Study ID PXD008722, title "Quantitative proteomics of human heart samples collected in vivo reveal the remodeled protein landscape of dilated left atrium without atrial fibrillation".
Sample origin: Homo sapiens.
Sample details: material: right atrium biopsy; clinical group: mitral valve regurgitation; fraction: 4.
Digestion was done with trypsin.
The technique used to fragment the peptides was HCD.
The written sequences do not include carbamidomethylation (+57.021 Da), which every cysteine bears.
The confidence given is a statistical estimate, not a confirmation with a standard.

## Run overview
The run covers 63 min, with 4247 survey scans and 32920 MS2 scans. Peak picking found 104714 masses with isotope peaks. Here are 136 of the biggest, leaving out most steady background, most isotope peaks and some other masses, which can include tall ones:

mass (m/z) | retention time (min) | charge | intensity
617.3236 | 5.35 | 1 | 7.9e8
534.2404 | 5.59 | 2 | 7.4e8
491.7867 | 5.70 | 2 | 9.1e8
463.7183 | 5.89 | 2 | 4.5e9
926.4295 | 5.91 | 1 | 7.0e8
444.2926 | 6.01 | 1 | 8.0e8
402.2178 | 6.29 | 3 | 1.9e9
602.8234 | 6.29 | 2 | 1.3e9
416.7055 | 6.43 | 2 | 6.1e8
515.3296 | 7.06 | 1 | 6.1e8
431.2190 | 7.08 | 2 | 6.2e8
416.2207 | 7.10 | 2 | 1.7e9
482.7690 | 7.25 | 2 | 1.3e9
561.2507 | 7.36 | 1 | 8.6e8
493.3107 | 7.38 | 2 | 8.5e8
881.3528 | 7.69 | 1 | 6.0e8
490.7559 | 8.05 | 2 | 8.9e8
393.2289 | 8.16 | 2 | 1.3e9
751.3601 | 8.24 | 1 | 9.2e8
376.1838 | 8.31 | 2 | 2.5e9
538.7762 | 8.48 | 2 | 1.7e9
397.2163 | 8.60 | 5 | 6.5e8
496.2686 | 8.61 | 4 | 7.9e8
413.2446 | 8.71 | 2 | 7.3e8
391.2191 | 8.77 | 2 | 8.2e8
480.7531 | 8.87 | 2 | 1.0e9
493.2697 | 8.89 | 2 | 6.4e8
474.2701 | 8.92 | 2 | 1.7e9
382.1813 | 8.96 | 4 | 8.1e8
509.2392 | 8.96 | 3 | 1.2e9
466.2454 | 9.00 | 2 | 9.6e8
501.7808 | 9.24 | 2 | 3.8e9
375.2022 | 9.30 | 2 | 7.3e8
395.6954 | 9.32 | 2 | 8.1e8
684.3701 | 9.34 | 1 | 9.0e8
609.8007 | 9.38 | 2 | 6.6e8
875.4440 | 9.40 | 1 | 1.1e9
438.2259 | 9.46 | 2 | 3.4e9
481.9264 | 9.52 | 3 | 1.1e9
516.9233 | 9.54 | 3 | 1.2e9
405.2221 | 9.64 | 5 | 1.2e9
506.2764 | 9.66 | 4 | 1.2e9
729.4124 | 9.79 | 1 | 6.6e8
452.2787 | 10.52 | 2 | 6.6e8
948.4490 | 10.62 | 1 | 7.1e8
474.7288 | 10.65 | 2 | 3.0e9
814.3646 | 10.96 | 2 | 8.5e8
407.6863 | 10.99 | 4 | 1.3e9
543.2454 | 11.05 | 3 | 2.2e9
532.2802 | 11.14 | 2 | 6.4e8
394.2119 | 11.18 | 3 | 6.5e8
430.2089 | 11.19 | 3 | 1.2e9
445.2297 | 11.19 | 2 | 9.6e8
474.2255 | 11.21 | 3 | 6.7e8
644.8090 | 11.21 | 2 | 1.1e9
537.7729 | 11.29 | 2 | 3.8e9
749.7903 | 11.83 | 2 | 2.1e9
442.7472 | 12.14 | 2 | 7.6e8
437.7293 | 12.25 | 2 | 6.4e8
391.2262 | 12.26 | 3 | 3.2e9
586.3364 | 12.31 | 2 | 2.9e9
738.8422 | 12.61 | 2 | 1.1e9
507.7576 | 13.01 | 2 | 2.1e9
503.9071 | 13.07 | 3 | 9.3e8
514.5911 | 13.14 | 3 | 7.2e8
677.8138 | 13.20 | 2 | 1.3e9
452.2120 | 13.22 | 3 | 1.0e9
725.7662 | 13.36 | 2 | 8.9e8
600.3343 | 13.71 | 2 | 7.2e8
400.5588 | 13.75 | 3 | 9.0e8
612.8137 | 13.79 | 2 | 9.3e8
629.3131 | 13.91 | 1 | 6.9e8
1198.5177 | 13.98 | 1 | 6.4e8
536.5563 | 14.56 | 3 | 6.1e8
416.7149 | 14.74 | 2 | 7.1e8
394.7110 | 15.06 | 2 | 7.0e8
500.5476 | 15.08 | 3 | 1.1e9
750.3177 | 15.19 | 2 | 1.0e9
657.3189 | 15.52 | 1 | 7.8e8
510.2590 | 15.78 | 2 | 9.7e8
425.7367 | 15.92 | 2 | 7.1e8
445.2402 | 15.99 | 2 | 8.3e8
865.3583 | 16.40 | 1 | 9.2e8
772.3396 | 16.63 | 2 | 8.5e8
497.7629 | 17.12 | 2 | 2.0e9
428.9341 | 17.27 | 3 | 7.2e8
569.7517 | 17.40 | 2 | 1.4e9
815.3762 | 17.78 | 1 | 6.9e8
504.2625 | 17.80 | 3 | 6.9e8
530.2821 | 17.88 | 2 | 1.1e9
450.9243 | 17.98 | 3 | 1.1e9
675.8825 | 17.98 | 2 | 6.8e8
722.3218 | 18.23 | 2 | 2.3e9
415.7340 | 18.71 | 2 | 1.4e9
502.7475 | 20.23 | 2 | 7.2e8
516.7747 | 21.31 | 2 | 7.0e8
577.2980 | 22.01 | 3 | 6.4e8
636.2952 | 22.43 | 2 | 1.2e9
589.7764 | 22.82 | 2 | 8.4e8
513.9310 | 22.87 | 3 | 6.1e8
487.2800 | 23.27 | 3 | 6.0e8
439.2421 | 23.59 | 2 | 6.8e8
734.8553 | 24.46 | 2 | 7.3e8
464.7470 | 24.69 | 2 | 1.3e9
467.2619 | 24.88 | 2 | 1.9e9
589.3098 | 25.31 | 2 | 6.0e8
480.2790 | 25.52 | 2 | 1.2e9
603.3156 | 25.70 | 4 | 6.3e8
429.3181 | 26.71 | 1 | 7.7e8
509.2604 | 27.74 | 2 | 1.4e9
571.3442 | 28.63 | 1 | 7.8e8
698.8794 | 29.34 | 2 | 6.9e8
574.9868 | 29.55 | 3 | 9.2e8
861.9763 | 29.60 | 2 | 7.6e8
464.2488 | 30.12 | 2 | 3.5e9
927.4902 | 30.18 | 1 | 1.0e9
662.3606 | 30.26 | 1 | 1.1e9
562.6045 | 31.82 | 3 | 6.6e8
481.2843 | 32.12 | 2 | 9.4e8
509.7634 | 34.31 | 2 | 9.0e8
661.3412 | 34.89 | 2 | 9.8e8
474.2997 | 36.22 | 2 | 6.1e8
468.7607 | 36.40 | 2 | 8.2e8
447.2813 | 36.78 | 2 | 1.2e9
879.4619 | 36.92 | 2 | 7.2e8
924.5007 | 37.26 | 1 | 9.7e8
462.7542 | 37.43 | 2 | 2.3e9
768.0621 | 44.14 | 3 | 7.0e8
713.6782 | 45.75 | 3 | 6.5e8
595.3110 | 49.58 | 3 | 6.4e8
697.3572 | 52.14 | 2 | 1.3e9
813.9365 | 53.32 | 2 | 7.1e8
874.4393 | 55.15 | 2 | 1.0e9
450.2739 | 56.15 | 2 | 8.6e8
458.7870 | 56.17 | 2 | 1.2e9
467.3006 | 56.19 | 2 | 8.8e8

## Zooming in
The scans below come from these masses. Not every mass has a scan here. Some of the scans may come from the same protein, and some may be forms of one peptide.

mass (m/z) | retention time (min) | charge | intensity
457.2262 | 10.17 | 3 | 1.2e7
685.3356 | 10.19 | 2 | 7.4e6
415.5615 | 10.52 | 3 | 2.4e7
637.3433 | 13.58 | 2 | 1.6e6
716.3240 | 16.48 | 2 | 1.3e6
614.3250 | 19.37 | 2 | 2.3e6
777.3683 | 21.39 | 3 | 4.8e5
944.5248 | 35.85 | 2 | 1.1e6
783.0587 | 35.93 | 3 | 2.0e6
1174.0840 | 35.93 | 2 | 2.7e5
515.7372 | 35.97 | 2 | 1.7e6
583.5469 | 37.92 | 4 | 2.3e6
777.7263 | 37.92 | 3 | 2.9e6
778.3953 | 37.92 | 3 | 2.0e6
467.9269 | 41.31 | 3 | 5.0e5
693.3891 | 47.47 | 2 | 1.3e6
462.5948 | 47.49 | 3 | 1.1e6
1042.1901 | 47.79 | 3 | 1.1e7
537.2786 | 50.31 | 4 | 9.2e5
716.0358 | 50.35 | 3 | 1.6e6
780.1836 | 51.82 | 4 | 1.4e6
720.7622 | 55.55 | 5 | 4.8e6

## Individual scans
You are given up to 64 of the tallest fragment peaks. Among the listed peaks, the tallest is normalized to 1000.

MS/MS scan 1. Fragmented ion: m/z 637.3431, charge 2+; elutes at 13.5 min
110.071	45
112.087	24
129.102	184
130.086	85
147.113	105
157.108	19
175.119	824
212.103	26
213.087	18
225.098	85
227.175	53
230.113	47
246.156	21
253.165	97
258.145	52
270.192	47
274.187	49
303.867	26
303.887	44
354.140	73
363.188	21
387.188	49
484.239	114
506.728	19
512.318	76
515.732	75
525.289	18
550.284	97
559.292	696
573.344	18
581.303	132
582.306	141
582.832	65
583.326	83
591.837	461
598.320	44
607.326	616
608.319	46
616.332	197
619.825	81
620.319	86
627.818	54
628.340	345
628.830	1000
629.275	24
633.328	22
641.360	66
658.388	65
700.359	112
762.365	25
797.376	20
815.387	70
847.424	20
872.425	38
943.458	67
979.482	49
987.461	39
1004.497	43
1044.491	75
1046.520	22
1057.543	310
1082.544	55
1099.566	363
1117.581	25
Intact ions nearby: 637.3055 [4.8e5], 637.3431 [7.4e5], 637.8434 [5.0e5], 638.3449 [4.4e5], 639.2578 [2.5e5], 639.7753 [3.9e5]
Best hit: LRIEECAARR
Est. probability: 98%
Protein: Methylmalonyl-CoA mutase, mitochondrial (MMUT, P22033)
Peak assignments:
110.071	45 unknown
112.087	24 immonium R-NH3
129.102	184 unknown
130.086	85 unknown
147.113	105 unknown
157.108	19 y1-H2O
175.119	824 y1
212.103	26 unknown
213.087	18 unknown
225.098	85 unknown
227.175	53 unknown
230.113	47 unknown
246.156	21 unknown
253.165	97 b2-NH3
258.145	52 unknown
270.192	47 b2
274.187	49 unknown
303.867	26 unknown
303.887	44 unknown
354.140	73 unknown
363.188	21 unknown
387.188	49 unknown
484.239	114 unknown
506.728	19 unknown
512.318	76 b4
515.732	75 unknown
525.289	18 unknown
550.284	97 b9++
559.292	696 unknown
573.344	18 unknown
581.303	132 unknown
582.306	141 unknown
582.832	65 unknown
583.326	83 unknown
591.837	461 unknown
598.320	44 unknown
607.326	616 unknown
608.319	46 unknown
616.332	197 unknown
619.825	81 unknown
620.319	86 unknown
627.818	54 unknown
628.340	345 prec-H2O++
628.830	1000 prec-NH3++
629.275	24 unknown
633.328	22 y5
641.360	66 b5
658.388	65 unknown
700.359	112 unknown
762.365	25 y6
797.376	20 unknown
815.387	70 unknown
847.424	20 unknown
872.425	38 b7
943.458	67 b8
979.482	49 unknown
987.461	39 y8-NH3
1004.497	43 y8
1044.491	75 unknown
1046.520	22 unknown
1057.543	310 unknown
1082.544	55 b9-NH3
1099.566	363 b9
1117.581	25 unknown

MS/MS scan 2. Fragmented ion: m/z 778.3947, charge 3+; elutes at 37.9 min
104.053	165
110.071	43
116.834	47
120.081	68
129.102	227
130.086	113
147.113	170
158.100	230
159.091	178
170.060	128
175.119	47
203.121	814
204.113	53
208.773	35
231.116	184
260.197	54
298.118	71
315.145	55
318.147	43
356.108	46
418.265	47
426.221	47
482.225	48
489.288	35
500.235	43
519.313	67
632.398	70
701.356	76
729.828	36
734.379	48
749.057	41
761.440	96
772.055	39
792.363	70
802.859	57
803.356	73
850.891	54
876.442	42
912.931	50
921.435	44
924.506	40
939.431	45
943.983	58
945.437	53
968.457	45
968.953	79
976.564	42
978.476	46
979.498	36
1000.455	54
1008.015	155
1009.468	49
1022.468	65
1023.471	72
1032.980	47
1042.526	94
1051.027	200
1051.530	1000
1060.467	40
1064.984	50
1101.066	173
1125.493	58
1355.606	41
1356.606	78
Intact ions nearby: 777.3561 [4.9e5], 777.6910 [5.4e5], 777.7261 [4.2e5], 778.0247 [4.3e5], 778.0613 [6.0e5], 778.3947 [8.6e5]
Best hit: MVSGAYRQEFGESKEITSAIK picked at isotope +2
Est. probability: 55%
Competing matches: MVSGAYRQ(+0.98)EFGESKEITSAIK picked at isotope +1 - 45%
Protein: Methylmalonyl-CoA mutase, mitochondrial (MMUT, P22033)
Peak assignments under the best match:
104.053	165 immonium M
110.071	43 unknown
116.834	47 unknown
120.081	68 immonium F
129.102	227 y1-H2O
130.086	113 y1-NH3
147.113	170 y1
158.100	230 unknown
159.091	178 unknown
170.060	128 unknown
175.119	47 unknown
203.121	814 a2
204.113	53 unknown
208.773	35 unknown
231.116	184 b2
260.197	54 y2
298.118	71 unknown
315.145	55 unknown
318.147	43 b3
356.108	46 unknown
418.265	47 y4
426.221	47 unknown
482.225	48 unknown
489.288	35 unknown
500.235	43 unknown
519.313	67 y5
632.398	70 y6
701.356	76 unknown
729.828	36 unknown
734.379	48 unknown
749.057	41 unknown
761.440	96 y7
772.055	39 prec-NH3+++
792.363	70 unknown
802.859	57 unknown
803.356	73 unknown
850.891	54 unknown
876.442	42 unknown
912.931	50 unknown
921.435	44 unknown
924.506	40 unknown
939.431	45 unknown
943.983	58 unknown
945.437	53 unknown
968.457	45 unknown
968.953	79 unknown
976.564	42 y9
978.476	46 unknown
979.498	36 unknown
1000.455	54 unknown
1008.015	155 unknown
1009.468	49 unknown
1022.468	65 b9
1023.471	72 b9 iso1
1032.980	47 unknown
1042.526	94 y19-NH3++
1051.027	200 y19++
1051.530	1000 y19++ iso1
1060.467	40 unknown
1064.984	50 unknown
1101.066	173 unknown
1125.493	58 unknown
1355.606	41 b12
1356.606	78 b12 iso1

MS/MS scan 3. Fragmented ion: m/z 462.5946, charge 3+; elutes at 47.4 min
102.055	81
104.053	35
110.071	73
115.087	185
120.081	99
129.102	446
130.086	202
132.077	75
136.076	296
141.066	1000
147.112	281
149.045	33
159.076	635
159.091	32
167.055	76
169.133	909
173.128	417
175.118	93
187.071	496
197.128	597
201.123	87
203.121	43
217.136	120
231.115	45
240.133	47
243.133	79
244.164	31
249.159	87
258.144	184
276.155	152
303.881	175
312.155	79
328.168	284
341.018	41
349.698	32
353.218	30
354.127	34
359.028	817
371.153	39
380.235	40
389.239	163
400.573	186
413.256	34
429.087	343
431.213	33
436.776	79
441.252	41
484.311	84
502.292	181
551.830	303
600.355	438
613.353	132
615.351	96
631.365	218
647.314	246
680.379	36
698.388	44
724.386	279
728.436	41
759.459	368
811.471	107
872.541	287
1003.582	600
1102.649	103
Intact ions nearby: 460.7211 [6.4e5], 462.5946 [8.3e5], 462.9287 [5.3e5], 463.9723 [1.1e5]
Best hit: ADPVMIKEILEK
Est. probability: 99%
Protein: Glutamyl-tRNA(Gln) amidotransferase subunit B, mitochondrial (GATB, O75879)
Peak assignments:
102.055	81 immonium E
104.053	35 immonium M
110.071	73 unknown
115.087	185 unknown
120.081	99 unknown
129.102	446 y1-H2O
130.086	202 y1-NH3
132.077	75 unknown
136.076	296 unknown
141.066	1000 unknown
147.112	281 y1
149.045	33 unknown
159.076	635 a2
159.091	32 unknown
167.055	76 unknown
169.133	909 unknown
173.128	417 unknown
175.118	93 unknown
187.071	496 b2
197.128	597 unknown
201.123	87 unknown
203.121	43 unknown
217.136	120 unknown
231.115	45 unknown
240.133	47 unknown
243.133	79 unknown
244.164	31 unknown
249.159	87 unknown
258.144	184 y2-H2O
276.155	152 y2
303.881	175 unknown
312.155	79 int DPV
328.168	284 int PVM
341.018	41 unknown
349.698	32 unknown
353.218	30 unknown
354.127	34 unknown
359.028	817 unknown
371.153	39 unknown
380.235	40 y6++
389.239	163 y3
400.573	186 y10+++
413.256	34 unknown
429.087	343 unknown
431.213	33 unknown
436.776	79 y7++
441.252	41 int PVMI
484.311	84 y4-H2O
502.292	181 y8++
551.830	303 y9++
600.355	438 y10++
613.353	132 y5-H2O
615.351	96 unknown
631.365	218 y5
647.314	246 unknown
680.379	36 unknown
698.388	44 int PVMIKE
724.386	279 unknown
728.436	41 unknown
759.459	368 y6
811.471	107 unknown
872.541	287 y7
1003.582	600 y8
1102.649	103 y9

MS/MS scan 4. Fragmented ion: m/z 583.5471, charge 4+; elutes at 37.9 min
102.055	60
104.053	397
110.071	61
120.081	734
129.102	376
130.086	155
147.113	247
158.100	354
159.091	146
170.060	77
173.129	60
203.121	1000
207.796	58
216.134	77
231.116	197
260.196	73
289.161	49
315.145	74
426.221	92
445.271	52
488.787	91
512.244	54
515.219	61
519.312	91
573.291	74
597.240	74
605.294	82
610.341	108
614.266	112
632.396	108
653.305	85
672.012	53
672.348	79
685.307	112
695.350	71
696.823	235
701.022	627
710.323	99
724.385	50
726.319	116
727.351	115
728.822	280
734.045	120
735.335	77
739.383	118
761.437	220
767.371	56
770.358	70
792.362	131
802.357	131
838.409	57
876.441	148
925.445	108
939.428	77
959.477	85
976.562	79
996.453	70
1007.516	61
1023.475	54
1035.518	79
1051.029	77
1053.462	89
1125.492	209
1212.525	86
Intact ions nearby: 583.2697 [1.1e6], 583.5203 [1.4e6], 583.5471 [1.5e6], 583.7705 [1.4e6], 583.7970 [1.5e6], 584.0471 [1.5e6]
Best hit: MVSGAYRQEFGESKEITSAIK
Est. probability: 99%
Protein: Methylmalonyl-CoA mutase, mitochondrial (MMUT, P22033)
Peak assignments:
102.055	60 immonium E
104.053	397 immonium M
110.071	61 unknown
120.081	734 immonium F
129.102	376 y1-H2O
130.086	155 y1-NH3
147.113	247 y1
158.100	354 unknown
159.091	146 unknown
170.060	77 unknown
173.129	60 unknown
203.121	1000 a2
207.796	58 unknown
216.134	77 int SK
231.116	197 b2
260.196	73 y2
289.161	49 unknown
315.145	74 unknown
426.221	92 unknown
445.271	52 y8++
488.787	91 y9++
512.244	54 unknown
515.219	61 unknown
519.312	91 y5
573.291	74 unknown
597.240	74 unknown
605.294	82 unknown
610.341	108 unknown
614.266	112 unknown
632.396	108 y6
653.305	85 unknown
672.012	53 y18+++
672.348	79 y18+++ iso1
685.307	112 unknown
695.350	71 unknown
696.823	235 unknown
701.022	627 y19+++
710.323	99 unknown
724.385	50 unknown
726.319	116 unknown
727.351	115 unknown
728.822	280 unknown
734.045	120 y20+++
735.335	77 unknown
739.383	118 unknown
761.437	220 y7
767.371	56 unknown
770.358	70 unknown
792.362	131 unknown
802.357	131 unknown
838.409	57 unknown
876.441	148 unknown
925.445	108 unknown
939.428	77 unknown
959.477	85 unknown
976.562	79 y9
996.453	70 unknown
1007.516	61 y18++
1023.475	54 unknown
1035.518	79 unknown
1051.029	77 y19++
1053.462	89 unknown
1125.492	209 unknown
1212.525	86 unknown

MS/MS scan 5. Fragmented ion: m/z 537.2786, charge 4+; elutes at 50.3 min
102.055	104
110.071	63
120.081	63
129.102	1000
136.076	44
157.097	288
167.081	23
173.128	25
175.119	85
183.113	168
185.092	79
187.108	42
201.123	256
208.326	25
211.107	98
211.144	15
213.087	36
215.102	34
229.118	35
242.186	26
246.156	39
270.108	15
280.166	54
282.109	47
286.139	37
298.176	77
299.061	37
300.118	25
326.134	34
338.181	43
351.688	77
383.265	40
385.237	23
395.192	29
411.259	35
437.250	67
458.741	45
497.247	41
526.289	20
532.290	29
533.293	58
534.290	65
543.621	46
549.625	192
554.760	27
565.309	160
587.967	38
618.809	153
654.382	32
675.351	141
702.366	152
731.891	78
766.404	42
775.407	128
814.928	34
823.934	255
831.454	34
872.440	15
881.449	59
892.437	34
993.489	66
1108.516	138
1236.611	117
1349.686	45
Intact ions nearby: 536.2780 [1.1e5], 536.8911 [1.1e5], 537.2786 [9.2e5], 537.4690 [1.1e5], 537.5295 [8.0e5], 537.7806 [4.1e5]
Best hit: GVEVDPSLIKDTW(+3.99)HQVYR
Est. probability: 90%
Protein: Dynamin-like GTPase OPA1, mitochondrial (OPA1, O60313)
Peak assignments:
102.055	104 immonium E
110.071	63 immonium H
120.081	63 unknown
129.102	1000 a2
136.076	44 immonium Y
157.097	288 b2
167.081	23 int PS-H2O
173.128	25 int SL-CO
175.119	85 y1
183.113	168 int SL-H2O
185.092	79 int PS
187.108	42 int VD-CO
201.123	256 int SL
208.326	25 unknown
211.107	98 int VE-H2O
211.144	15 unknown
213.087	36 int DP
215.102	34 int VD
229.118	35 int VE
242.186	26 int IK
246.156	39 unknown
270.108	15 unknown
280.166	54 int PSL-H2O
282.109	47 int DPS-H2O
286.139	37 b3
298.176	77 int PSL
299.061	37 unknown
300.118	25 int DPS
326.134	34 unknown
338.181	43 y2
351.688	77 y5++
383.265	40 unknown
385.237	23 unknown
395.192	29 unknown
411.259	35 int PSLI
437.250	67 y3
458.741	45 unknown
497.247	41 y7++
526.289	20 unknown
532.290	29 unknown
533.293	58 unknown
534.290	65 unknown
543.621	46 unknown
549.625	192 y13+++
554.760	27 y8++
565.309	160 y4
587.967	38 y14+++
618.809	153 y9++
654.382	32 int PSLIKD
675.351	141 y10++
702.366	152 y5
731.891	78 y11++
766.404	42 y12-H2O++
775.407	128 y12++
814.928	34 y13-H2O++
823.934	255 y13++
831.454	34 unknown
872.440	15 y14-H2O++
881.449	59 y14++
892.437	34 y6
993.489	66 y7
1108.516	138 y8
1236.611	117 y9
1349.686	45 y10

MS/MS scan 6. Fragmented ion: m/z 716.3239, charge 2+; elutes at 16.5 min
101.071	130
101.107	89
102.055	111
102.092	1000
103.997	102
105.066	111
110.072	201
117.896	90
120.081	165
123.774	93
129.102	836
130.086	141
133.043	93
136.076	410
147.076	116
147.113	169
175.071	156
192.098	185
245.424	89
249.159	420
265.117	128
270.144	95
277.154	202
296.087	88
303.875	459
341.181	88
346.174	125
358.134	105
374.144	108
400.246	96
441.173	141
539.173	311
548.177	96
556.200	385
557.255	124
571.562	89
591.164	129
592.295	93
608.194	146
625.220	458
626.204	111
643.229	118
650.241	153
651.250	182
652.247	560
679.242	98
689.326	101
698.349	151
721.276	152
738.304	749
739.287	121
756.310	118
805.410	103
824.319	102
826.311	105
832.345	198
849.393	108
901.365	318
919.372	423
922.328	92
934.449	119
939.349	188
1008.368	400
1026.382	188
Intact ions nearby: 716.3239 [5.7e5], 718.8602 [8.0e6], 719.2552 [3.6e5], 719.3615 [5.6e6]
Best hit: unknown

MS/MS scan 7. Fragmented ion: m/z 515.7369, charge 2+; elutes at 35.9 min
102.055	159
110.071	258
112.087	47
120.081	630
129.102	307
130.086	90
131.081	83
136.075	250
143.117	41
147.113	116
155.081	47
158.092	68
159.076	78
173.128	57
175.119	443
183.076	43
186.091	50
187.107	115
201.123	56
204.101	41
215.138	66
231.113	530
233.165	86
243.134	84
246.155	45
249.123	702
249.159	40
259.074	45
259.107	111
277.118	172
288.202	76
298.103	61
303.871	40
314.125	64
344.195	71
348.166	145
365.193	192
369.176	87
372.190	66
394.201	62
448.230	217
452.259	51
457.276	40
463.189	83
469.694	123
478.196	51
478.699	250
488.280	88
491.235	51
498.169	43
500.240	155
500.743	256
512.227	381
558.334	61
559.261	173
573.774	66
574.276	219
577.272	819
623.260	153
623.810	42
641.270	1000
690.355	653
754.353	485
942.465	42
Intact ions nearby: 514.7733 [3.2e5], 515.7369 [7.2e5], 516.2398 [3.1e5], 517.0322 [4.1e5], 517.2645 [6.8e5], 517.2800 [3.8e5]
Best hit: EFIEM(+15.99)W(+3.99)R
Est. probability: 90%
Protein: tRNA methyltransferase 10 homolog C (TRMT10C, Q7L0Y3)
Peak assignments:
102.055	159 a1
110.071	258 unknown
112.087	47 immonium R-NH3
120.081	630 immonium F
129.102	307 unknown
130.086	90 unknown
131.081	83 unknown
136.075	250 unknown
143.117	41 unknown
147.113	116 unknown
155.081	47 unknown
158.092	68 y1-NH3
159.076	78 unknown
173.128	57 unknown
175.119	443 y1
183.076	43 unknown
186.091	50 unknown
187.107	115 unknown
201.123	56 unknown
204.101	41 unknown
215.138	66 int IE-CO
231.113	530 unknown
233.165	86 unknown
243.134	84 int IE
246.155	45 unknown
249.123	702 a2
249.159	40 unknown
259.074	45 unknown
259.107	111 b2-H2O
277.118	172 b2
288.202	76 unknown
298.103	61 unknown
303.871	40 unknown
314.125	64 unknown
344.195	71 unknown
348.166	145 y2-NH3
365.193	192 y2
369.176	87 unknown
372.190	66 b3-H2O
394.201	62 unknown
448.230	217 y3-CH4SO
452.259	51 unknown
457.276	40 unknown
463.189	83 unknown
469.694	123 unknown
478.196	51 unknown
478.699	250 unknown
488.280	88 unknown
491.235	51 unknown
498.169	43 unknown
500.240	155 unknown
500.743	256 unknown
512.227	381 y3
558.334	61 unknown
559.261	173 unknown
573.774	66 unknown
574.276	219 unknown
577.272	819 y4-CH4SO
623.260	153 y4-H2O
623.810	42 unknown
641.270	1000 y4
690.355	653 y5-CH4SO
754.353	485 y5
942.465	42 unknown

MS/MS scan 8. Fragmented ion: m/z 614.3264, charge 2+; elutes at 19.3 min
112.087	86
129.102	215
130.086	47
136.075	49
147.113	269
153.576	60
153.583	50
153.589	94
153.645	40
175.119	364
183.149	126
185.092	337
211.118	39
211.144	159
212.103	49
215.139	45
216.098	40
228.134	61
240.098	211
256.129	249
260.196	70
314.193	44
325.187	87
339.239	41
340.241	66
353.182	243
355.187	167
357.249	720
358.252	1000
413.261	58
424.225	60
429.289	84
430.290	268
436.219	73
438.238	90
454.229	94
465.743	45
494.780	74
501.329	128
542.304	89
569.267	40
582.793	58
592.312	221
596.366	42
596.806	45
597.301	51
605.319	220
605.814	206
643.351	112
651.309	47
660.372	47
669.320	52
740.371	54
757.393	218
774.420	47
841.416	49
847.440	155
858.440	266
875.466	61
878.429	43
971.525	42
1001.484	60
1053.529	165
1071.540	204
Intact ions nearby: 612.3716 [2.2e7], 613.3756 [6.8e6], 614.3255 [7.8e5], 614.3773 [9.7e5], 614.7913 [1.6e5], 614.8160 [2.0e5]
Best hit: (-17.03)-QQLTNTEVRR
Est. probability: 99%
Protein: Dynamin-like GTPase OPA1, mitochondrial (OPA1, O60313)
Peak assignments:
112.087	86 immonium R-NH3
129.102	215 unknown
130.086	47 unknown
136.075	49 unknown
147.113	269 unknown
153.576	60 unknown
153.583	50 unknown
153.589	94 unknown
153.645	40 unknown
175.119	364 y1
183.149	126 unknown
185.092	337 unknown
211.118	39 unknown
211.144	159 unknown
212.103	49 a2
215.139	45 unknown
216.098	40 unknown
228.134	61 unknown
240.098	211 b2
256.129	249 unknown
260.196	70 unknown
314.193	44 y2-NH3
325.187	87 a3
339.239	41 unknown
340.241	66 unknown
353.182	243 b3
355.187	167 unknown
357.249	720 unknown
358.252	1000 unknown
413.261	58 y3-NH3
424.225	60 unknown
429.289	84 unknown
430.290	268 y3
436.219	73 b4-H2O
438.238	90 y7++
454.229	94 b4
465.743	45 unknown
494.780	74 y8++
501.329	128 unknown
542.304	89 y4-NH3
569.267	40 unknown
582.793	58 unknown
592.312	221 unknown
596.366	42 unknown
596.806	45 unknown
597.301	51 unknown
605.319	220 prec-H2O++
605.814	206 prec-NH3++
643.351	112 y5-NH3
651.309	47 b6-H2O
660.372	47 y5
669.320	52 b6
740.371	54 unknown
757.393	218 y6-NH3
774.420	47 y6
841.416	49 unknown
847.440	155 unknown
858.440	266 y7-NH3
875.466	61 y7
878.429	43 unknown
971.525	42 y8-NH3
1001.484	60 unknown
1053.529	165 b9
1071.540	204 unknown

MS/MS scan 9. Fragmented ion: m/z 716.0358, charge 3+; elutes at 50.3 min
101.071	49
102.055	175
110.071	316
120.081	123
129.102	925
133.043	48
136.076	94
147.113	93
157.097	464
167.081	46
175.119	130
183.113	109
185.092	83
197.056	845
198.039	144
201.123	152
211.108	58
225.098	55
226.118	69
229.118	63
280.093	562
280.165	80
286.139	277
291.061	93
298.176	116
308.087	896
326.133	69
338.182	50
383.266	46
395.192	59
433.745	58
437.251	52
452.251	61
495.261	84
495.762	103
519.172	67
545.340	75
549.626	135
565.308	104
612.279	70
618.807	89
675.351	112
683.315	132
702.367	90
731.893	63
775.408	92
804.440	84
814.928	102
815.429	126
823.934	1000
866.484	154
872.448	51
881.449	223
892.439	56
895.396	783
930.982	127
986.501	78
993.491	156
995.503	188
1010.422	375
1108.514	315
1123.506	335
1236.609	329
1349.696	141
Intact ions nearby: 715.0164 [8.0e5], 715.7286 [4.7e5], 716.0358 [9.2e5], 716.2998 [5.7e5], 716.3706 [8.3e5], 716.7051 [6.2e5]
Same neutral mass as scan 5, at another charge and at about the same time. The peaks in common include that scan's y9, y9++, y10, y10++, y11++, y12++, y13++ and y14++.
Best hit: GVEVDPSLIKDTW(+3.99)HQVYR
Est. probability: 90%
Protein: Dynamin-like GTPase OPA1, mitochondrial (OPA1, O60313)
Peak assignments:
101.071	49 immonium Q
102.055	175 immonium E
110.071	316 immonium H
120.081	123 unknown
129.102	925 a2
133.043	48 unknown
136.076	94 immonium Y
147.113	93 unknown
157.097	464 b2
167.081	46 int PS-H2O
175.119	130 y1
183.113	109 int SL-H2O
185.092	83 int PS
197.056	845 unknown
198.039	144 unknown
201.123	152 int SL
211.108	58 int VE-H2O
225.098	55 unknown
226.118	69 unknown
229.118	63 int VE
280.093	562 unknown
280.165	80 int PSL-H2O
286.139	277 b3
291.061	93 unknown
298.176	116 int PSL
308.087	896 unknown
326.133	69 unknown
338.182	50 y2
383.266	46 unknown
395.192	59 unknown
433.745	58 unknown
437.251	52 y3
452.251	61 unknown
495.261	84 unknown
495.762	103 unknown
519.172	67 unknown
545.340	75 unknown
549.626	135 unknown
565.308	104 y4
612.279	70 unknown
618.807	89 y9++
675.351	112 y10++
683.315	132 unknown
702.367	90 y5
731.893	63 y11++
775.408	92 y12++
804.440	84 unknown
814.928	102 y13-H2O++
815.429	126 y13-NH3++
823.934	1000 y13++
866.484	154 unknown
872.448	51 y14-H2O++
881.449	223 y14++
892.439	56 y6
895.396	783 unknown
930.982	127 y15++
986.501	78 b17++
993.491	156 y7
995.503	188 y16++
1010.422	375 unknown
1108.514	315 y8
1123.506	335 unknown
1236.609	329 y9
1349.696	141 y10

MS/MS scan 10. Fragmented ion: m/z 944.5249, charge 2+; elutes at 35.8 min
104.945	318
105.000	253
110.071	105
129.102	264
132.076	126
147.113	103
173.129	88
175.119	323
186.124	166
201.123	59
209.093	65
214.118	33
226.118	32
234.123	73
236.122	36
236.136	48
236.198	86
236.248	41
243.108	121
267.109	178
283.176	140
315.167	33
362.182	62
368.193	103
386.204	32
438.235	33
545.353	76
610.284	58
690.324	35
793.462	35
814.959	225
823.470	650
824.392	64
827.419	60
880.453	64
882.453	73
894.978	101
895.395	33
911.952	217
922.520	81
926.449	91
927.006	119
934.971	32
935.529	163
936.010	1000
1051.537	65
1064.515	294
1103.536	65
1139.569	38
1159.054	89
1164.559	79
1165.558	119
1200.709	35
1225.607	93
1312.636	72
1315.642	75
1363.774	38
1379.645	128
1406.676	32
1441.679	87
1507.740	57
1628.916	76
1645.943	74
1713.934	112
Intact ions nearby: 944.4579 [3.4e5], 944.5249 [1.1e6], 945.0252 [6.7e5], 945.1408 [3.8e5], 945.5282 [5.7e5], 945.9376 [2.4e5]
Best hit: NQPGKYSQLVVETIRR
Est. probability: 90%
Protein: Histone H1.10 (H1-10, Q92522)
Peak assignments:
104.945	318 unknown
105.000	253 unknown
110.071	105 unknown
129.102	264 unknown
132.076	126 unknown
147.113	103 unknown
173.129	88 unknown
175.119	323 y1
186.124	166 unknown
201.123	59 unknown
209.093	65 unknown
214.118	33 unknown
226.118	32 unknown
234.123	73 unknown
236.122	36 unknown
236.136	48 unknown
236.198	86 unknown
236.248	41 unknown
243.108	121 b2
267.109	178 unknown
283.176	140 int PGK
315.167	33 unknown
362.182	62 unknown
368.193	103 unknown
386.204	32 unknown
438.235	33 unknown
545.353	76 y4
610.284	58 unknown
690.324	35 unknown
793.462	35 unknown
814.959	225 y14-NH3++
823.470	650 y14++
824.392	64 unknown
827.419	60 unknown
880.453	64 unknown
882.453	73 unknown
894.978	101 unknown
895.395	33 unknown
911.952	217 unknown
922.520	81 unknown
926.449	91 unknown
927.006	119 unknown
934.971	32 unknown
935.529	163 prec-H2O++
936.010	1000 prec-NH3++
1051.537	65 unknown
1064.515	294 unknown
1103.536	65 unknown
1139.569	38 unknown
1159.054	89 unknown
1164.559	79 unknown
1165.558	119 unknown
1200.709	35 y10
1225.607	93 unknown
1312.636	72 unknown
1315.642	75 unknown
1363.774	38 y11
1379.645	128 unknown
1406.676	32 unknown
1441.679	87 unknown
1507.740	57 unknown
1628.916	76 y14-NH3
1645.943	74 y14
1713.934	112 b15

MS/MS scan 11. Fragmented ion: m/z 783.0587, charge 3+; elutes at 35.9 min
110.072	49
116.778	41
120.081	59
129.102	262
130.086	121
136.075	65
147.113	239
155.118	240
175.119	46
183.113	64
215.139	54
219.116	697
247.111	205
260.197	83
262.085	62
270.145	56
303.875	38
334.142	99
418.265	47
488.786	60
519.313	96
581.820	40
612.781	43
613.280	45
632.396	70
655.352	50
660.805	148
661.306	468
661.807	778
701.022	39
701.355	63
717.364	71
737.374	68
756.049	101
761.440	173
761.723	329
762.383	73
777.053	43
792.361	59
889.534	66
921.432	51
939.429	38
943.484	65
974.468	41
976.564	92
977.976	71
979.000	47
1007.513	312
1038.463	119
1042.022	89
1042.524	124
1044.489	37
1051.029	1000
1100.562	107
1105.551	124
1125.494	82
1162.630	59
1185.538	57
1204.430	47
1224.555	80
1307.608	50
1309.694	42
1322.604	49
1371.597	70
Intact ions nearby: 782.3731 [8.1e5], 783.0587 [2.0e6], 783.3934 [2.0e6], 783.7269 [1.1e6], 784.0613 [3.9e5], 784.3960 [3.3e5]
Compared with scan 4, the neutral mass is about 15.99 Da heavier. The peaks in common include scan 4's y5, y6, y7, y9, y9++, y18++, y19++ and y19+++. Moved by the same mass: that scan's b2 to 247.111.
Best hit: M(+15.99)VSGAYRQEFGESKEITSAIK
Est. probability: 99%
Protein: Methylmalonyl-CoA mutase, mitochondrial (MMUT, P22033)
Peak assignments:
110.072	49 unknown
116.778	41 unknown
120.081	59 immonium F
129.102	262 y1-H2O
130.086	121 y1-NH3
136.075	65 immonium Y
147.113	239 y1
155.118	240 unknown
175.119	46 unknown
183.113	64 b2-CH4SO
215.139	54 int IT
219.116	697 a2
247.111	205 b2
260.197	83 y2
262.085	62 unknown
270.145	56 b3-CH4SO
303.875	38 unknown
334.142	99 b3
418.265	47 y4
488.786	60 y9++
519.313	96 y5
581.820	40 y11++
612.781	43 b11-H2O++
613.280	45 b11-H2O++ iso1
632.396	70 y6
655.352	50 y12++
660.805	148 unknown
661.306	468 unknown
661.807	778 unknown
701.022	39 y19+++
701.355	63 y19+++ iso1
717.364	71 b7-CH4SO
737.374	68 unknown
756.049	101 unknown
761.440	173 y7
761.723	329 prec-CH4SO+++
762.383	73 unknown
777.053	43 prec-H2O+++
792.361	59 unknown
889.534	66 y8
921.432	51 unknown
939.429	38 unknown
943.484	65 y16++
974.468	41 b9-CH4SO
976.564	92 y9
977.976	71 unknown
979.000	47 y17++
1007.513	312 y18++
1038.463	119 b9
1042.022	89 y19-H2O++
1042.524	124 y19-NH3++
1044.489	37 b19++
1051.029	1000 y19++
1100.562	107 y20++
1105.551	124 unknown
1125.494	82 unknown
1162.630	59 y11
1185.538	57 b10
1204.430	47 unknown
1224.555	80 b11-H2O
1307.608	50 unknown
1309.694	42 y12
1322.604	49 unknown
1371.597	70 b12

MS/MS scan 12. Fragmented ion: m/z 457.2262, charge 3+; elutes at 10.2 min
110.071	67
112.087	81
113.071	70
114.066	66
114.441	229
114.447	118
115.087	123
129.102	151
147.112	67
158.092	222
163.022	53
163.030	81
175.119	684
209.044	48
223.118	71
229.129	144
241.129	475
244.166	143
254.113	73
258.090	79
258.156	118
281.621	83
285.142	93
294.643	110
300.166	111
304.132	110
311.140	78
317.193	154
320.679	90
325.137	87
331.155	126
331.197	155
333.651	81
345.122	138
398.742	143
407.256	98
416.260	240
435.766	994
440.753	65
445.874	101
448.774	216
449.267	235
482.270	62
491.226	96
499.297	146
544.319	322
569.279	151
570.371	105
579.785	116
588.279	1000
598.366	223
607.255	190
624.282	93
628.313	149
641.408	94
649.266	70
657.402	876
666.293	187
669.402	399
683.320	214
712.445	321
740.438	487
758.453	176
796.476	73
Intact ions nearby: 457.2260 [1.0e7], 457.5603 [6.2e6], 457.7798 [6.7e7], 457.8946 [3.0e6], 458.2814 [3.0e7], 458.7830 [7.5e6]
Best hit: NPSRNNVPCSPK
Est. probability: 99%
Protein: Complement C4-B (C4B, P0C0L5) (or a close relative)
Peak assignments:
110.071	67 unknown
112.087	81 immonium R-NH3
113.071	70 unknown
114.066	66 unknown
114.441	229 unknown
114.447	118 unknown
115.087	123 unknown
129.102	151 y1-H2O
147.112	67 y1
158.092	222 unknown
163.022	53 unknown
163.030	81 unknown
175.119	684 unknown
209.044	48 unknown
223.118	71 unknown
229.129	144 unknown
241.129	475 unknown
244.166	143 y2
254.113	73 unknown
258.090	79 unknown
258.156	118 unknown
281.621	83 unknown
285.142	93 b5++
294.643	110 y5++
300.166	111 unknown
304.132	110 unknown
311.140	78 unknown
317.193	154 unknown
320.679	90 unknown
325.137	87 unknown
331.155	126 unknown
331.197	155 y3
333.651	81 b6-NH3++
345.122	138 int PCS
398.742	143 unknown
407.256	98 unknown
416.260	240 unknown
435.766	994 unknown
440.753	65 unknown
445.874	101 unknown
448.774	216 unknown
449.267	235 unknown
482.270	62 unknown
491.226	96 y4
499.297	146 unknown
544.319	322 unknown
569.279	151 b5
570.371	105 unknown
579.785	116 y10++
588.279	1000 y5
598.366	223 unknown
607.255	190 unknown
624.282	93 unknown
628.313	149 y11++
641.408	94 unknown
649.266	70 unknown
657.402	876 unknown
666.293	187 b6-NH3
669.402	399 unknown
683.320	214 b6
712.445	321 unknown
740.438	487 unknown
758.453	176 unknown
796.476	73 unknown
Probable second peptide in the scan: TRLQVAAR (2+, m/z 457.78): y1 175.119, b2 258.156, y3 317.193, y4 416.260, b4 499.297, y5 544.319, b5 598.366, y6 657.402, b6 669.402, b7 740.438

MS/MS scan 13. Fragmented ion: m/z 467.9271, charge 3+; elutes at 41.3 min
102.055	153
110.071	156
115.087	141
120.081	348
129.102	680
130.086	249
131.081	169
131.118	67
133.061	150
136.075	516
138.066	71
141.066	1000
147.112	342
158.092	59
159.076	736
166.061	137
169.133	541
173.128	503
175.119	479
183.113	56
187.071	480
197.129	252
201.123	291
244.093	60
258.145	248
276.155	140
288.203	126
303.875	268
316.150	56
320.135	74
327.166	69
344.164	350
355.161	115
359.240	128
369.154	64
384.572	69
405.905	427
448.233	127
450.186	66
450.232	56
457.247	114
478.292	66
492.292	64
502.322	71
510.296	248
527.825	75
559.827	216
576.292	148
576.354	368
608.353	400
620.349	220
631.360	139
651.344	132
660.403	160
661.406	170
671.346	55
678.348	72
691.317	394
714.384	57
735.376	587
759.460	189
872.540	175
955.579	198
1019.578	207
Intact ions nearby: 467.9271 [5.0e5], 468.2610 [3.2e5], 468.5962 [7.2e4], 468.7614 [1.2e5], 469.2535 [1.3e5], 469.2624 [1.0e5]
Against scan 3, the neutral mass is about 16.00 Da heavier. The peaks in common include scan 3's b2, y1, y2, y5, y6 and y7. Moved by the same mass, divided by the ion's charge: scan 3's y8 to 1019.578, y8++ to 510.296, y9++ to 559.827, y10++ to 608.353, y10+++ to 405.905.
Best hit: ADPVM(+15.99)IKEILEK
Est. probability: 99%
Protein: Glutamyl-tRNA(Gln) amidotransferase subunit B, mitochondrial (GATB, O75879)
Peak assignments:
102.055	153 immonium E
110.071	156 unknown
115.087	141 unknown
120.081	348 unknown
129.102	680 y1-H2O
130.086	249 y1-NH3
131.081	169 unknown
131.118	67 unknown
133.061	150 unknown
136.075	516 unknown
138.066	71 unknown
141.066	1000 unknown
147.112	342 y1
158.092	59 unknown
159.076	736 a2
166.061	137 unknown
169.133	541 unknown
173.128	503 unknown
175.119	479 unknown
183.113	56 unknown
187.071	480 b2
197.129	252 unknown
201.123	291 unknown
244.093	60 unknown
258.145	248 y2-H2O
276.155	140 y2
288.203	126 unknown
303.875	268 unknown
316.150	56 unknown
320.135	74 unknown
327.166	69 unknown
344.164	350 int PVM(+15.99)
355.161	115 unknown
359.240	128 unknown
369.154	64 unknown
384.572	69 unknown
405.905	427 y10+++
448.233	127 unknown
450.186	66 unknown
450.232	56 unknown
457.247	114 int PVM(+15.99)I
478.292	66 y8-CH4SO++
492.292	64 unknown
502.322	71 y4
510.296	248 y8++
527.825	75 y9-CH4SO++
559.827	216 y9++
576.292	148 unknown
576.354	368 y10-CH4SO++
608.353	400 y10++
620.349	220 unknown
631.360	139 y5
651.344	132 unknown
660.403	160 unknown
661.406	170 unknown
671.346	55 unknown
678.348	72 unknown
691.317	394 unknown
714.384	57 int PVM(+15.99)IKE
735.376	587 unknown
759.460	189 y6
872.540	175 y7
955.579	198 y8-CH4SO
1019.578	207 y8

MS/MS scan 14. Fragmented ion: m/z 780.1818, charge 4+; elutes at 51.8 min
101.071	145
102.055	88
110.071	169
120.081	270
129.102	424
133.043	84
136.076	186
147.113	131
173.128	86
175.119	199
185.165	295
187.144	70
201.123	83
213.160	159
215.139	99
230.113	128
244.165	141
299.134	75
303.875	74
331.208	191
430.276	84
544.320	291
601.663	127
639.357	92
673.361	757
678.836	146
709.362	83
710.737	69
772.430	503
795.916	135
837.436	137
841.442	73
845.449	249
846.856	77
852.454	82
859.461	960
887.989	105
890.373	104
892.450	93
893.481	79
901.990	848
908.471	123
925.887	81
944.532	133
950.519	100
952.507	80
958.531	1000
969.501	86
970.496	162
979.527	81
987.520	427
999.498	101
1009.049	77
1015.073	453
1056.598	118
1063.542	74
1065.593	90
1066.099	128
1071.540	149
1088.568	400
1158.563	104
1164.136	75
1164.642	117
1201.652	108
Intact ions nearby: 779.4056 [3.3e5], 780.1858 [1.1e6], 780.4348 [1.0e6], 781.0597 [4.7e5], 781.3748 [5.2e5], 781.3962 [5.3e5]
Best hit: LVEDTKHRPKENLELILTQSVENVGVR picked at isotope +1
Est. probability: 99%
Protein: Large ribosomal subunit protein bL9m (MRPL9, Q9BYD2)
Peak assignments:
101.071	145 immonium Q
102.055	88 immonium E
110.071	169 immonium H
120.081	270 unknown
129.102	424 unknown
133.043	84 unknown
136.076	186 unknown
147.113	131 unknown
173.128	86 unknown
175.119	199 y1
185.165	295 a2
187.144	70 int LT-CO
201.123	83 unknown
213.160	159 b2
215.139	99 int LT
230.113	128 int TQ
244.165	141 unknown
299.134	75 unknown
303.875	74 unknown
331.208	191 y3
430.276	84 y4
544.320	291 y5
601.663	127 b15+++
639.357	92 b16+++
673.361	757 y6
678.836	146 unknown
709.362	83 unknown
710.737	69 b18+++
772.430	503 y7
795.916	135 unknown
837.436	137 unknown
841.442	73 unknown
845.449	249 b14++
846.856	77 unknown
852.454	82 unknown
859.461	960 y8
887.989	105 unknown
890.373	104 unknown
892.450	93 unknown
893.481	79 b15-NH3++
901.990	848 b15++
908.471	123 unknown
925.887	81 unknown
944.532	133 unknown
950.519	100 unknown
952.507	80 unknown
958.531	1000 b16++
969.501	86 y9-H2O
970.496	162 y9-NH3
979.527	81 b8
987.520	427 y9
999.498	101 unknown
1009.049	77 unknown
1015.073	453 b17++
1056.598	118 b18-H2O++
1063.542	74 unknown
1065.593	90 b18++
1066.099	128 b18++ iso1
1071.540	149 y10-NH3
1088.568	400 y10
1158.563	104 unknown
1164.136	75 b20-H2O++
1164.642	117 b20-H2O++ iso1
1201.652	108 y11

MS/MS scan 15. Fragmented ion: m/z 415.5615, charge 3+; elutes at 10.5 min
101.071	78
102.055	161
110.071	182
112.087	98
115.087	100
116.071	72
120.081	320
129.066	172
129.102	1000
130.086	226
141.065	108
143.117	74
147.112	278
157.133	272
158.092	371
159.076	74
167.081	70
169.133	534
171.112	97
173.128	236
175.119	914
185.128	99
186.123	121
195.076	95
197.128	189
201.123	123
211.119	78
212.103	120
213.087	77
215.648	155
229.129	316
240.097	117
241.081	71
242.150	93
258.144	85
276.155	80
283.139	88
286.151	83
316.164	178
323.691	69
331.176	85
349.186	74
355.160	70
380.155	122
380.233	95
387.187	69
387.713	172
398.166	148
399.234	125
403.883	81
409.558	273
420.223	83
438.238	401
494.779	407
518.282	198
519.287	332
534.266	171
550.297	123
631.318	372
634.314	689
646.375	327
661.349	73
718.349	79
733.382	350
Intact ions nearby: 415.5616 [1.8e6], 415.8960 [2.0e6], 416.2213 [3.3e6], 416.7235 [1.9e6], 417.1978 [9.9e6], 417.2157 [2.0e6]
Against scan 8, the neutral mass is about 17.02 Da heavier. The peaks in common include that scan's y1, y7++ and y8++.
Best hit: QQLTNTEVRR
Est. probability: 98%
Protein: Dynamin-like GTPase OPA1, mitochondrial (OPA1, O60313)
Peak assignments:
101.071	78 a1
102.055	161 immonium E
110.071	182 unknown
112.087	98 immonium R-NH3
115.087	100 unknown
116.071	72 unknown
120.081	320 unknown
129.066	172 unknown
129.102	1000 unknown
130.086	226 unknown
141.065	108 unknown
143.117	74 unknown
147.112	278 unknown
157.133	272 unknown
158.092	371 y1-NH3
159.076	74 unknown
167.081	70 unknown
169.133	534 unknown
171.112	97 unknown
173.128	236 unknown
175.119	914 y1
185.128	99 unknown
186.123	121 unknown
195.076	95 unknown
197.128	189 unknown
201.123	123 unknown
211.119	78 unknown
212.103	120 unknown
213.087	77 unknown
215.648	155 y3++
229.129	316 a2
240.097	117 b2-NH3
241.081	71 unknown
242.150	93 unknown
258.144	85 unknown
276.155	80 unknown
283.139	88 unknown
286.151	83 unknown
316.164	178 unknown
323.691	69 unknown
331.176	85 unknown
349.186	74 unknown
355.160	70 unknown
380.155	122 unknown
380.233	95 unknown
387.187	69 unknown
387.713	172 y6++
398.166	148 unknown
399.234	125 unknown
403.883	81 unknown
409.558	273 prec-H2O+++
420.223	83 unknown
438.238	401 y7++
494.779	407 y8++
518.282	198 unknown
519.287	332 unknown
534.266	171 unknown
550.297	123 y9-NH3++
631.318	372 unknown
634.314	689 unknown
646.375	327 unknown
661.349	73 unknown
718.349	79 unknown
733.382	350 unknown

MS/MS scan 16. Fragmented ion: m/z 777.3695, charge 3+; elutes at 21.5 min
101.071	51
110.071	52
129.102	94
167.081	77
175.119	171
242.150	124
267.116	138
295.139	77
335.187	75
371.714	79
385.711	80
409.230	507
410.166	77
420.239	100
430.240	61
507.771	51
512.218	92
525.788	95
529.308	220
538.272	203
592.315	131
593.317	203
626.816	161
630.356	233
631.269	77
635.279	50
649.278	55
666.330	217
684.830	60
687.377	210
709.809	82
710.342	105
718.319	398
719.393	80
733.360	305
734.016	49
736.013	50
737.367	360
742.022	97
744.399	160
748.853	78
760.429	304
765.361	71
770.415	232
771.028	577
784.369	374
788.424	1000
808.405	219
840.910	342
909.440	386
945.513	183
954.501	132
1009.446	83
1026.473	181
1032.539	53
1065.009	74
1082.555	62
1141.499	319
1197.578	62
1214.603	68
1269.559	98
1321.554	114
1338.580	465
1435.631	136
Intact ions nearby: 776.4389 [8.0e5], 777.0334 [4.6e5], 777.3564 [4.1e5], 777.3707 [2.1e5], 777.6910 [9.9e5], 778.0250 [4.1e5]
Best hit: unknown

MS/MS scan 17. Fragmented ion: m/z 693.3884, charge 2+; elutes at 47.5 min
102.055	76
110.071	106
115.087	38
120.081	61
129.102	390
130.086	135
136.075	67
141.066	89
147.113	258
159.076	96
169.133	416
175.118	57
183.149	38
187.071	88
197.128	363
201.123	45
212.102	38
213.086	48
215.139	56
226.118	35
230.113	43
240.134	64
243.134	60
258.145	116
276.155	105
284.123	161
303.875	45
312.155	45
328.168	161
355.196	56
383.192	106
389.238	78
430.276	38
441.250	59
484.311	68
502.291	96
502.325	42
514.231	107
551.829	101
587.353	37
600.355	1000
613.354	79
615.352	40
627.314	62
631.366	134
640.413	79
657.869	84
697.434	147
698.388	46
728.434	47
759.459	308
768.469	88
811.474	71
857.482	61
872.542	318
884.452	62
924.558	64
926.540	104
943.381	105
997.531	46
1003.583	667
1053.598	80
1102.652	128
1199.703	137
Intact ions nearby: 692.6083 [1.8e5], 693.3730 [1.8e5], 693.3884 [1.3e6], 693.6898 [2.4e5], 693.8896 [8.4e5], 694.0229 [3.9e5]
The same neutral mass as scan 3, in a different charge state and at about the same time. Shared peaks include that scan's y5, y6, y7, y8, y8++, y9, y9++ and y10++.
Best hit: ADPVMIKEILEK
Est. probability: 99%
Protein: Glutamyl-tRNA(Gln) amidotransferase subunit B, mitochondrial (GATB, O75879)
Peak assignments:
102.055	76 immonium E
110.071	106 unknown
115.087	38 unknown
120.081	61 unknown
129.102	390 y1-H2O
130.086	135 y1-NH3
136.075	67 unknown
141.066	89 unknown
147.113	258 y1
159.076	96 a2
169.133	416 int PV-CO
175.118	57 unknown
183.149	38 unknown
187.071	88 b2
197.128	363 int PV
201.123	45 unknown
212.102	38 unknown
213.086	48 int DP
215.139	56 int EI-CO
226.118	35 unknown
230.113	43 unknown
240.134	64 unknown
243.134	60 int EI
258.145	116 y2-H2O
276.155	105 y2
284.123	161 b3
303.875	45 unknown
312.155	45 int DPV
328.168	161 int PVM
355.196	56 a4
383.192	106 b4
389.238	78 y3
430.276	38 unknown
441.250	59 int PVMI
484.311	68 y4-H2O
502.291	96 y8++
502.325	42 y4
514.231	107 b5
551.829	101 y9++
587.353	37 unknown
600.355	1000 y10++
613.354	79 y5-H2O
615.352	40 unknown
627.314	62 b6
631.366	134 y5
640.413	79 unknown
657.869	84 y11++
697.434	147 unknown
698.388	46 int PVMIKE
728.434	47 unknown
759.459	308 y6
768.469	88 unknown
811.474	71 unknown
857.482	61 unknown
872.542	318 y7
884.452	62 b8
924.558	64 unknown
926.540	104 unknown
943.381	105 unknown
997.531	46 b9
1003.583	667 y8
1053.598	80 unknown
1102.652	128 y9
1199.703	137 y10
Probable second peptide in the scan: ISMSHEEEPLGTAGPLALAR (3+, m/z 693.69): y1 175.118, b2 201.123, y4 430.276, y6 640.413, y7 697.434, y8 768.469, y10 926.540, b8 943.381

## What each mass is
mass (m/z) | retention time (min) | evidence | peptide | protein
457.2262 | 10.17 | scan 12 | NPSRNNVPCSPK | C4B (or a close relative)
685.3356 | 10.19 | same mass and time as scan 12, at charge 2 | NPSRNNVPCSPK | C4B (or a close relative)
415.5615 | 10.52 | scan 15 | QQLTNTEVRR | OPA1
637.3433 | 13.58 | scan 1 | LRIEECAARR | MMUT
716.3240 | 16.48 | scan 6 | unassigned | -
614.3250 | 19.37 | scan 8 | (-17.03)-QQLTNTEVRR | OPA1
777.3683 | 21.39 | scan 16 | unassigned | -
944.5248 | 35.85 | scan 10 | NQPGKYSQLVVETIRR | H1-10
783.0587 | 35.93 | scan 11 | M(+15.99)VSGAYRQEFGESKEITSAIK | MMUT
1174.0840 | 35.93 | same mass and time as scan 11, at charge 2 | M(+15.99)VSGAYRQEFGESKEITSAIK | MMUT
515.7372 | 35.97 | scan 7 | EFIEM(+15.99)W(+3.99)R | TRMT10C
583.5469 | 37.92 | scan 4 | MVSGAYRQEFGESKEITSAIK | MMUT
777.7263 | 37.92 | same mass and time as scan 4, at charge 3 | MVSGAYRQEFGESKEITSAIK | MMUT
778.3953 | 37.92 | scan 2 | MVSGAYRQEFGESKEITSAIK picked at isotope +2 (uncertain) | MMUT
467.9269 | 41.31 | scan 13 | ADPVM(+15.99)IKEILEK | GATB
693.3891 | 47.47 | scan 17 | ADPVMIKEILEK | GATB
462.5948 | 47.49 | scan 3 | ADPVMIKEILEK | GATB
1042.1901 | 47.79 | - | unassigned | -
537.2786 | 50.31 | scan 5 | GVEVDPSLIKDTW(+3.99)HQVYR | OPA1
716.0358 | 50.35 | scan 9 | GVEVDPSLIKDTW(+3.99)HQVYR | OPA1
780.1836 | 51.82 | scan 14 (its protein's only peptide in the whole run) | LVEDTKHRPKENLELILTQSVENVGVR picked at isotope +1 | MRPL9 (rests on one peptide)
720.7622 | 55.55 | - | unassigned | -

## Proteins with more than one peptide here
- Scans 1, 2, 4 and 11: 2 peptides of Methylmalonyl-CoA mutase, mitochondrial (MMUT, P22033). These scans cover residues 466-475 and 582-602 of its 750 residues.
- Scans 5, 8, 9 and 15: 2 peptides of Dynamin-like GTPase OPA1, mitochondrial (OPA1, O60313). These scans cover residues 825-842 and 896-905 of its 960 residues.